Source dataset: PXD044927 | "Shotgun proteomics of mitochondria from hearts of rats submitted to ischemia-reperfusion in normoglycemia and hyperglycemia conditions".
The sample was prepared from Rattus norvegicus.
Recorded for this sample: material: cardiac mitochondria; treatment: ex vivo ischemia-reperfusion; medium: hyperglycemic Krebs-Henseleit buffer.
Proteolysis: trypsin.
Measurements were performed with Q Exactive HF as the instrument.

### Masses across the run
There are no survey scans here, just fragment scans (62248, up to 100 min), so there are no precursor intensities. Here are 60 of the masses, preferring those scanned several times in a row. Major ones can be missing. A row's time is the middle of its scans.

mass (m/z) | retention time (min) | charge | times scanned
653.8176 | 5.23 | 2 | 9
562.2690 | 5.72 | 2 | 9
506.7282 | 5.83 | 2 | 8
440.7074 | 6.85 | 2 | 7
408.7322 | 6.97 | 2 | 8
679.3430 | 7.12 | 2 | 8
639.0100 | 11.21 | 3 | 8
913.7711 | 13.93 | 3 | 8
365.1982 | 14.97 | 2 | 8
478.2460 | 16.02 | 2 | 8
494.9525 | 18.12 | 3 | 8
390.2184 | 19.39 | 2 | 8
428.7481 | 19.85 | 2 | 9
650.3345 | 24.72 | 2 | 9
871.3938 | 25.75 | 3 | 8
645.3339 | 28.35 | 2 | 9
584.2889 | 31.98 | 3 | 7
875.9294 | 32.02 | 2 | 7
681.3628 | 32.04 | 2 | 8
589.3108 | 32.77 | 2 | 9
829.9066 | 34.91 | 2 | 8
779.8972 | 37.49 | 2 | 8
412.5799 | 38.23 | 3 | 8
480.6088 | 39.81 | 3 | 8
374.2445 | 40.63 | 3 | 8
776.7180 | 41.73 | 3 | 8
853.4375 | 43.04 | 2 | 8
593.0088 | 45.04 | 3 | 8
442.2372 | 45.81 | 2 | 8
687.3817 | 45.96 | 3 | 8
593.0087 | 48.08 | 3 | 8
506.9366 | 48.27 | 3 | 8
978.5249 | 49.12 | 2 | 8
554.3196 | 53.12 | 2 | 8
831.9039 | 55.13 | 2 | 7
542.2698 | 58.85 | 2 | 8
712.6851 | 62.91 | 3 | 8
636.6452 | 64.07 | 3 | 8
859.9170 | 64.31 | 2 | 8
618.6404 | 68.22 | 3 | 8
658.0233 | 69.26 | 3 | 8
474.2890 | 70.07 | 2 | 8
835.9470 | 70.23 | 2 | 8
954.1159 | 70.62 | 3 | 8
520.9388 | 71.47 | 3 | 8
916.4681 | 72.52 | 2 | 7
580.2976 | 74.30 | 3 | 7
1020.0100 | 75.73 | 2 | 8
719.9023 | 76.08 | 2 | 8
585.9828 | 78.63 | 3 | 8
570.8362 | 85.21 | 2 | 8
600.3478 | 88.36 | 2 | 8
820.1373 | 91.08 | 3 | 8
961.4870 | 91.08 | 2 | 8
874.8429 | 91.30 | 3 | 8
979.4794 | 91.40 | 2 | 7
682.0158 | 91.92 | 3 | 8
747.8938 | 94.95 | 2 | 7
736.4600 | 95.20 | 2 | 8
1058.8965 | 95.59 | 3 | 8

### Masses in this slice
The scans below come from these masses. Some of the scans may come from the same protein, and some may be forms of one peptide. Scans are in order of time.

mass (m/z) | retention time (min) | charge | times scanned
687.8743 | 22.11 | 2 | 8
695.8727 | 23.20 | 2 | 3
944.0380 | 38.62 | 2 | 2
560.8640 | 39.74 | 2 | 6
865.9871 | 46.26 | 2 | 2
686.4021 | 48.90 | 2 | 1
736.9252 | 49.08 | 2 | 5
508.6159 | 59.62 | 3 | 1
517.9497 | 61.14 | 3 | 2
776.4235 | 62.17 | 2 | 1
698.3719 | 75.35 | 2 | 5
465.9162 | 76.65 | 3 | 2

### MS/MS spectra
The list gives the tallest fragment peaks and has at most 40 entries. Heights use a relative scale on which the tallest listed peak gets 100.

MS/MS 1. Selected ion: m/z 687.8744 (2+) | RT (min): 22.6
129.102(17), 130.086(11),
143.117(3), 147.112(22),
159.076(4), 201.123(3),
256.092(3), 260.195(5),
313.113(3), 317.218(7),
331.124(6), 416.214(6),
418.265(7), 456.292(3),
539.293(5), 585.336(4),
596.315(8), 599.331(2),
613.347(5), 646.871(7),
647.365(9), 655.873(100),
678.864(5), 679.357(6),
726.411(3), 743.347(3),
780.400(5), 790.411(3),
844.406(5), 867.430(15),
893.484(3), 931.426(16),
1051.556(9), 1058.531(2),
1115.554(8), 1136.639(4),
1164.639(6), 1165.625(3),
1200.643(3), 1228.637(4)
Interpreted peaks:
ion	m/z
y1-H2O	129.102
y1-NH3	130.086
y1	147.112
b2	201.123
y2	260.195
y3	317.218
y4	418.265
b4	456.292
b5	585.336
parent-CH4SO²⁺	655.873
parent-H2O²⁺	678.864
parent-NH3²⁺	679.357
y7-CH4SO	726.411
y7	790.411
b8-CH4SO	893.484
b10-CH4SO	1051.556
b9	1058.531
b10	1115.554
b11-CH4SO	1164.639
a11	1200.643
b11	1228.637
Sequence: ISVREPM[Oxidation]QTGIK, secure
Source protein: ATP synthase F(1) complex subunit alpha, mitochondrial (Atp5f1a, P15999)

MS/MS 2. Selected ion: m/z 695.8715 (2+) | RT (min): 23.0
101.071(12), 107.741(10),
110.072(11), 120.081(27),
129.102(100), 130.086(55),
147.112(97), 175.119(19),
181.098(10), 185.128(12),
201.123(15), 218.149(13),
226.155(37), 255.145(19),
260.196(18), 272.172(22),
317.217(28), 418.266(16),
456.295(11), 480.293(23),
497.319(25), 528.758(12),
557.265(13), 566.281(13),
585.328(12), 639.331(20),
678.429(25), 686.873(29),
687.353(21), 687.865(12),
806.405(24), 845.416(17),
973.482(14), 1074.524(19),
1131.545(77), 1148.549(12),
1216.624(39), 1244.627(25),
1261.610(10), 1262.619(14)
Compared with scan 1, the neutral mass is about 15.99 Da heavier. The peaks in common include scan 1's b2, b4, b5, y1, y2, y3 and y4. Moved by the same mass: scan 1's b9 to 1074.524, b10 to 1131.545, b11 to 1244.627, y7 to 806.405.
Interpreted peaks:
ion	m/z
immonium Q	101.071
y1-H2O	129.102
y1-NH3	130.086
y1	147.112
b2	201.123
y2	260.196
y3	317.217
y4	418.266
b4	456.295
b9-H2O²⁺	528.758
b10-H2O²⁺	557.265
b10²⁺	566.281
b5	585.328
y11²⁺	639.331
parent-H2O²⁺	686.873
parent-NH3²⁺	687.353
y7	806.405
b7	845.416
b8	973.482
b9	1074.524
b10	1131.545
b11	1244.627
Sequence: ISVREPM[Dioxidation]QTGIK, probable
Source protein: ATP synthase F(1) complex subunit alpha, mitochondrial (Atp5f1a, P15999)

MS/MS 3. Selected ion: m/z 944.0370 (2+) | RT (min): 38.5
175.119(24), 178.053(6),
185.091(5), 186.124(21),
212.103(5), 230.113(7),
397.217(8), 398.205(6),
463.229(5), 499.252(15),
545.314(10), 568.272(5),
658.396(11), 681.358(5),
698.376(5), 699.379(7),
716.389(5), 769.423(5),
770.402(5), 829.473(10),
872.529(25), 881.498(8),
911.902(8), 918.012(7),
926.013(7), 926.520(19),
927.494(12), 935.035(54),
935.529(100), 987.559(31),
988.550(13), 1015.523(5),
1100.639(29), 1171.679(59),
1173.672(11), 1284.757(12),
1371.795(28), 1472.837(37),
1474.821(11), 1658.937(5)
Interpreted peaks:
ion	m/z
y1	175.119
internal GK	186.124
b2-H2O	212.103
b2	230.113
b4-H2O	397.217
b4-NH3	398.205
b5-NH3	499.252
y4	545.314
y5	658.396
b7-H2O	698.376
b7	716.389
b8-H2O	769.423
b8-NH3	770.402
y15²⁺	829.473
y7	872.529
parent-H2O²⁺	935.035
parent-NH3²⁺	935.529
y8	987.559
y9	1100.639
y10	1171.679
y11	1284.757
y12	1371.795
y13	1472.837
Sequence: QTGKTSIAIDTIINQKR, secure
Source protein: ATP synthase F(1) complex subunit alpha, mitochondrial (Atp5f1a, P15999)

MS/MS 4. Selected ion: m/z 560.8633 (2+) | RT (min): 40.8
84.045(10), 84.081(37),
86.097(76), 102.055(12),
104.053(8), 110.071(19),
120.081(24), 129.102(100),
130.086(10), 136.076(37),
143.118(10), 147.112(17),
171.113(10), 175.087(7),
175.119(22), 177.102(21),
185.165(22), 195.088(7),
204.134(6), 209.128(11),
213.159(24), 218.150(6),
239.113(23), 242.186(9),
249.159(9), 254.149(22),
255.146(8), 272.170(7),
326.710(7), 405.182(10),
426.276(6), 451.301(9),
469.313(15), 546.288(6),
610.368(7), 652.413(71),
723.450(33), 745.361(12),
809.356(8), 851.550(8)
Interpreted peaks:
ion	m/z
immonium K-NH3	84.081
immonium L/I	86.097
a2	129.102
internal GL-CO	143.118
internal GL	171.113
y1	175.119
a3	242.186
y2-NH3	255.146
y2	272.170
y6²⁺	326.710
y8²⁺	426.276
b5-H2O	451.301
b5	469.313
y6	652.413
y7	723.450
y8	851.550
Sequence: VGLKAPGIIPR, secure
Source protein: ATP synthase F(1) complex subunit alpha, mitochondrial (Atp5f1a, P15999)

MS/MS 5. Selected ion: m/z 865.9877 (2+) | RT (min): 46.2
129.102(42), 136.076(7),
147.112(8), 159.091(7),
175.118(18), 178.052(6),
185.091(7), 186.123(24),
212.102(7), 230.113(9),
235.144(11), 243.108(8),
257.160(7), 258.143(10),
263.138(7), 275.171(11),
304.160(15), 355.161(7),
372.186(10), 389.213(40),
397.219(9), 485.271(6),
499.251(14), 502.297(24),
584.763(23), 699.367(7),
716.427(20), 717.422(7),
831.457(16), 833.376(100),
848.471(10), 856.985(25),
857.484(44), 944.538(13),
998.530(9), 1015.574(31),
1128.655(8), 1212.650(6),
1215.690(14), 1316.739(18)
Against scan 3, this peptide measures about 156.10 Da lighter. Shared peaks include that scan's b2. Moved by the same mass: scan 3's y4 to 389.213 (y3 here), y5 to 502.297 (y4 here), y7 to 716.427 (y6 here), y8 to 831.457 (y7 here), y9 to 944.538 (y8 here).
Interpreted peaks:
ion	m/z
y1-H2O	129.102
y1	147.112
internal GK	186.123
b2-H2O	212.102
b2	230.113
internal NQ	243.108
y2-H2O	257.160
y2-NH3	258.143
y2	275.171
y3-NH3	372.186
y3	389.213
b4-H2O	397.219
y4-NH3	485.271
b5-NH3	499.251
y4	502.297
b7-NH3	699.367
y6	716.427
y7	831.457
parent-H2O²⁺	856.985
parent-H2O²⁺ iso1	857.484
y8	944.538
y9	1015.574
y10	1128.655
b12-NH3	1212.650
y11	1215.690
y12	1316.739
Sequence: QTGKTSIAIDTIINQK, secure
Source protein: ATP synthase F(1) complex subunit alpha, mitochondrial (Atp5f1a, P15999)

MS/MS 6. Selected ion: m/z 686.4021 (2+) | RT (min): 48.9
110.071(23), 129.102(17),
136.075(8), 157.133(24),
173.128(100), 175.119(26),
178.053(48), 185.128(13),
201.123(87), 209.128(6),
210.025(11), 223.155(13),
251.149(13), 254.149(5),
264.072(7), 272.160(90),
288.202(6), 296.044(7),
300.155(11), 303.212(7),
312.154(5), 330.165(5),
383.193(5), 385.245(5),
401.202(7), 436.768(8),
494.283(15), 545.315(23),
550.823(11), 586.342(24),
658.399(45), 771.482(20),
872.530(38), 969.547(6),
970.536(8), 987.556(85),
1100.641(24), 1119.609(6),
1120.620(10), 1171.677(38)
Relative to scan 3, the neutral mass is about 515.27 Da lighter. Shared peaks include scan 3's y1, y4, y5, y7, y8, y9 and y10. Shifted by that mass: that scan's b7 to 201.123 (b2 here).
Interpreted peaks:
ion	m/z
internal IA-CO	157.133
a2	173.128
y1	175.119
internal IA	185.128
b2	201.123
b3-H2O	254.149
b3	272.160
internal AID	300.155
y2	303.212
internal IDT-H2O	312.154
internal IDT	330.165
b4	385.245
internal AIDT	401.202
y7²⁺	436.768
y8²⁺	494.283
y4	545.315
y9²⁺	550.823
y10²⁺	586.342
y5	658.399
y6	771.482
y7	872.530
y8-H2O	969.547
y8-NH3	970.536
y8	987.556
y9	1100.641
y10	1171.677
Sequence: SIAIDTIINQKR, secure
Source protein: ATP synthase F(1) complex subunit alpha, mitochondrial (Atp5f1a, P15999)

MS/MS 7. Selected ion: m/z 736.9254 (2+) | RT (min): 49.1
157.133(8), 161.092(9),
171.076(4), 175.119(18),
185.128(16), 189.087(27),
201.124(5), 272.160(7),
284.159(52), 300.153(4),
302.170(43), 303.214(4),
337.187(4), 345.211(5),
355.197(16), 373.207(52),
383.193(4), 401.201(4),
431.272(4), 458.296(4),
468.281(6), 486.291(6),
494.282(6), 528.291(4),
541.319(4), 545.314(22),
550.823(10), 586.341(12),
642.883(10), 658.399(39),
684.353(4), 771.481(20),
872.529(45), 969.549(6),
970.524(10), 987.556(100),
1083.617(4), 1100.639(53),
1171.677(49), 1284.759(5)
Against scan 6, the neutral mass is about 101.05 Da heavier. Recurring here: scan 6's y6, y7, y8, y8²⁺, y9, y9²⁺, y10 and y10²⁺. Moved by the same mass: scan 6's b2 to 302.170 (b3 here), b3 to 373.207 (b4 here), b4 to 486.291 (b5 here).
Interpreted peaks:
ion	m/z
internal IA-CO	157.133
a2	161.092
b2-H2O	171.076
y1	175.119
internal IA	185.128
b2	189.087
internal SI	201.124
internal SIA	272.160
b3-H2O	284.159
internal AID	300.153
b3	302.170
y2	303.214
a4	345.211
b4-H2O	355.197
b4	373.207
internal AIDT	401.201
y3	431.272
a5	458.296
b5-H2O	468.281
b5	486.291
y8²⁺	494.282
y4-NH3	528.291
y4	545.314
y9²⁺	550.823
y10²⁺	586.341
y11²⁺	642.883
y5	658.399
b7-H2O	684.353
y6	771.481
y7	872.529
y8-H2O	969.549
y8-NH3	970.524
y8	987.556
y9-NH3	1083.617
y9	1100.639
y10	1171.677
y11	1284.759
Sequence: TSIAIDTIINQKR, secure
Source protein: ATP synthase F(1) complex subunit alpha, mitochondrial (Atp5f1a, P15999)

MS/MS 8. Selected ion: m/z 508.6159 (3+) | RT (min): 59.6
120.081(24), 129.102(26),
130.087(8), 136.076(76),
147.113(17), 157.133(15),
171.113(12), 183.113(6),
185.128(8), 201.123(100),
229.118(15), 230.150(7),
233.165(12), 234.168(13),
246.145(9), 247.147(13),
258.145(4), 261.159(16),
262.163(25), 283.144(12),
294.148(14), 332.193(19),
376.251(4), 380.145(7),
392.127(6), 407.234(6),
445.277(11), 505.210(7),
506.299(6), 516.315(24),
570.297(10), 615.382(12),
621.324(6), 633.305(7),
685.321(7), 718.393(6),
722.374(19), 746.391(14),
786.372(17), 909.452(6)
Interpreted peaks:
ion	m/z
y1-H2O	129.102
y1-NH3	130.087
immonium Y	136.076
y1	147.113
y2-NH3	258.145
y3	332.193
y4	445.277
internal LYC[Nethylmaleimide]	505.210
y5	516.315
y6	615.382
b4	633.305
a5	718.393
b5	746.391
b6	909.452
Sequence: KLYC[Nethylmaleimide]IYVAIGQK, secure
Source protein: ATP synthase F(1) complex subunit alpha, mitochondrial (Atp5f1a, P15999)

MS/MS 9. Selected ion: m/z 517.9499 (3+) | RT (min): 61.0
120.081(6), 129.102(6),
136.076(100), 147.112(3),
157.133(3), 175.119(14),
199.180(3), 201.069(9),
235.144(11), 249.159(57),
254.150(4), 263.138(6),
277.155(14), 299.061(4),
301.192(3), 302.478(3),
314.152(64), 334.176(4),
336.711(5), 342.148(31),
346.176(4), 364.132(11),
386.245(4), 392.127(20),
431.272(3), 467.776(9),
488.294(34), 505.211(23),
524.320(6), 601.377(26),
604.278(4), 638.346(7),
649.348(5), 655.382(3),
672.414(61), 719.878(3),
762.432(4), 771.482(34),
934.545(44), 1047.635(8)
Interpreted peaks:
ion	m/z
immonium Y	136.076
y1	175.119
internal YV-CO	235.144
a2	249.159
internal YV	263.138
b2	277.155
y5²⁺	301.192
internal C[Nethylmaleimide]I-CO	314.152
internal YVA	334.176
y6²⁺	336.711
internal C[Nethylmaleimide]I	342.148
internal YC[Nethylmaleimide]-CO	364.132
y7²⁺	386.245
internal YC[Nethylmaleimide]	392.127
y3	431.272
y8²⁺	467.776
y4	488.294
b3	505.211
y9²⁺	524.320
y5	601.377
internal C[Nethylmaleimide]IYV	604.278
y10²⁺	638.346
y6-NH3	655.382
y6	672.414
y11²⁺	719.878
y7	771.482
y8	934.545
y9	1047.635
Sequence: LYC[Nethylmaleimide]IYVAIGQKR, secure
Source protein: ATP synthase F(1) complex subunit alpha, mitochondrial (Atp5f1a, P15999)

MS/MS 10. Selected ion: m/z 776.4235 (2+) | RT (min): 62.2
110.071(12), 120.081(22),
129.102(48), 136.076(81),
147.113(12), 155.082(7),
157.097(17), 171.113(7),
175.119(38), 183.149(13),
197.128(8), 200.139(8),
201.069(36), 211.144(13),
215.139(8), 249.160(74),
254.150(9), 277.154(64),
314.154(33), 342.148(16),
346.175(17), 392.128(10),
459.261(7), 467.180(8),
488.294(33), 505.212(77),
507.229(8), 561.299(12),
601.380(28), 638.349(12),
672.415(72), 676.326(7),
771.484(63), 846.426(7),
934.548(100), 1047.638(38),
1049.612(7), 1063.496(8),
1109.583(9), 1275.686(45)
Same neutral mass as scan 9, in a different charge state. Recurring here: that scan's y1, y4, y5, y6, y7, y8, y9 and y10²⁺.
Interpreted peaks:
ion	m/z
immonium Y	136.076
internal VA	171.113
y1	175.119
a2	249.160
b2	277.154
internal C[Nethylmaleimide]I-CO	314.154
internal C[Nethylmaleimide]I	342.148
internal YC[Nethylmaleimide]	392.128
y8-NH3²⁺	459.261
y4	488.294
b3	505.212
y5	601.380
y10²⁺	638.349
y6	672.415
y7	771.484
y8	934.548
y9	1047.638
y10	1275.686
Sequence: LYC[Nethylmaleimide]IYVAIGQKR, secure
Source protein: ATP synthase F(1) complex subunit alpha, mitochondrial (Atp5f1a, P15999)

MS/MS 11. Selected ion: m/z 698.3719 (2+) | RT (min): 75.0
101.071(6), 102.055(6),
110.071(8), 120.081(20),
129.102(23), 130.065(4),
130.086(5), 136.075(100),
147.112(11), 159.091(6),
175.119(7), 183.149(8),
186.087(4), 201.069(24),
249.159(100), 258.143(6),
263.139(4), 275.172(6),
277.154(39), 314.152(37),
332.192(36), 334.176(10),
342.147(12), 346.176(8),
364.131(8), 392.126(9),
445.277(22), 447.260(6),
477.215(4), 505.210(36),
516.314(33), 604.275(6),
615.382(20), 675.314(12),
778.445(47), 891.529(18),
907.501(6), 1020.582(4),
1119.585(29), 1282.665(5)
Against scan 8, this peptide measures about 128.10 Da lighter. The peaks in common include scan 8's y1, y3, y4, y5 and y6. Shifted by that mass: scan 8's b4 to 505.210 (b3 here).
Interpreted peaks:
ion	m/z
immonium Q	101.071
y1-H2O	129.102
y1-NH3	130.086
immonium Y	136.075
y1	147.112
internal GQ	186.087
a2	249.159
y2-NH3	258.143
internal YV	263.139
y2	275.172
b2	277.154
internal C[Nethylmaleimide]I-CO	314.152
y3	332.192
internal YVA	334.176
internal C[Nethylmaleimide]I	342.147
internal YC[Nethylmaleimide]-CO	364.131
internal YC[Nethylmaleimide]	392.126
y4	445.277
internal IYVA	447.260
a3	477.215
b3	505.210
y5	516.314
internal C[Nethylmaleimide]IYV	604.275
y6	615.382
y7	778.445
y8	891.529
y9	1119.585
Sequence: LYC[Nethylmaleimide]IYVAIGQK, secure
Source protein: ATP synthase F(1) complex subunit alpha, mitochondrial (Atp5f1a, P15999)

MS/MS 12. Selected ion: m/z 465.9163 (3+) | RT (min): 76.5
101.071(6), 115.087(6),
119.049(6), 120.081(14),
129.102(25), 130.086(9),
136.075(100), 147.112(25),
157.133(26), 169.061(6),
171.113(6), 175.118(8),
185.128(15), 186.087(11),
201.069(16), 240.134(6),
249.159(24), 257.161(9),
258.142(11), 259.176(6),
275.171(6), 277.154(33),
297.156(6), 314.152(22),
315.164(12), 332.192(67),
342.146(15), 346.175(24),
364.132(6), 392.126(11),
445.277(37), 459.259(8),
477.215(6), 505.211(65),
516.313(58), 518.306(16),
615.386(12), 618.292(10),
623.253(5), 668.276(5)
Same neutral mass as scan 11, at another charge, but 2 min later. Shared peaks include scan 11's b2, b3, y1, y2, y3, y4, y5 and y6.
Interpreted peaks:
ion	m/z
immonium Q	101.071
y1-H2O	129.102
y1-NH3	130.086
immonium Y	136.075
y1	147.112
internal AI-CO	157.133
internal VA	171.113
internal AI	185.128
internal GQ	186.087
a2	249.159
y2-H2O	257.161
y2-NH3	258.142
y2	275.171
b2	277.154
internal C[Nethylmaleimide]I-CO	314.152
y3-NH3	315.164
y3	332.192
internal C[Nethylmaleimide]I	342.146
internal YC[Nethylmaleimide]-CO	364.132
internal YC[Nethylmaleimide]	392.126
y4	445.277
a3	477.215
b3	505.211
y5	516.313
y6	615.386
b4	618.292
internal YC[Nethylmaleimide]IY	668.276
Sequence: LYC[Nethylmaleimide]IYVAIGQK, secure
Source protein: ATP synthase F(1) complex subunit alpha, mitochondrial (Atp5f1a, P15999)

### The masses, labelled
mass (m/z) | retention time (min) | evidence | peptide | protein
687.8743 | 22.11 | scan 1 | ISVREPM[Oxidation]QTGIK | Atp5f1a
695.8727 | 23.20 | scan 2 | ISVREPM[Dioxidation]QTGIK | Atp5f1a
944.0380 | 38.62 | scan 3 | QTGKTSIAIDTIINQKR | Atp5f1a
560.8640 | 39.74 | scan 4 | VGLKAPGIIPR | Atp5f1a
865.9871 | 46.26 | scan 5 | QTGKTSIAIDTIINQK | Atp5f1a
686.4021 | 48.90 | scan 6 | SIAIDTIINQKR | Atp5f1a
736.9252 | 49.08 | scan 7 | TSIAIDTIINQKR | Atp5f1a
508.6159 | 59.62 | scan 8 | KLYC[Nethylmaleimide]IYVAIGQK | Atp5f1a
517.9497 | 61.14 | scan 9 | LYC[Nethylmaleimide]IYVAIGQKR | Atp5f1a
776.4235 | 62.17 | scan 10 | LYC[Nethylmaleimide]IYVAIGQKR | Atp5f1a
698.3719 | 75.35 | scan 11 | LYC[Nethylmaleimide]IYVAIGQK | Atp5f1a
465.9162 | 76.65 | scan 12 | LYC[Nethylmaleimide]IYVAIGQK | Atp5f1a

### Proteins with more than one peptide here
- Scans 1, 2, 3, 4, 5, 6, 7, 8, 9, 10, 11 and 12: 9 peptides of ATP synthase F(1) complex subunit alpha, mitochondrial (Atp5f1a, P15999). These scans cover residues 172-194, 215-231 and 241-253 of its 553 residues.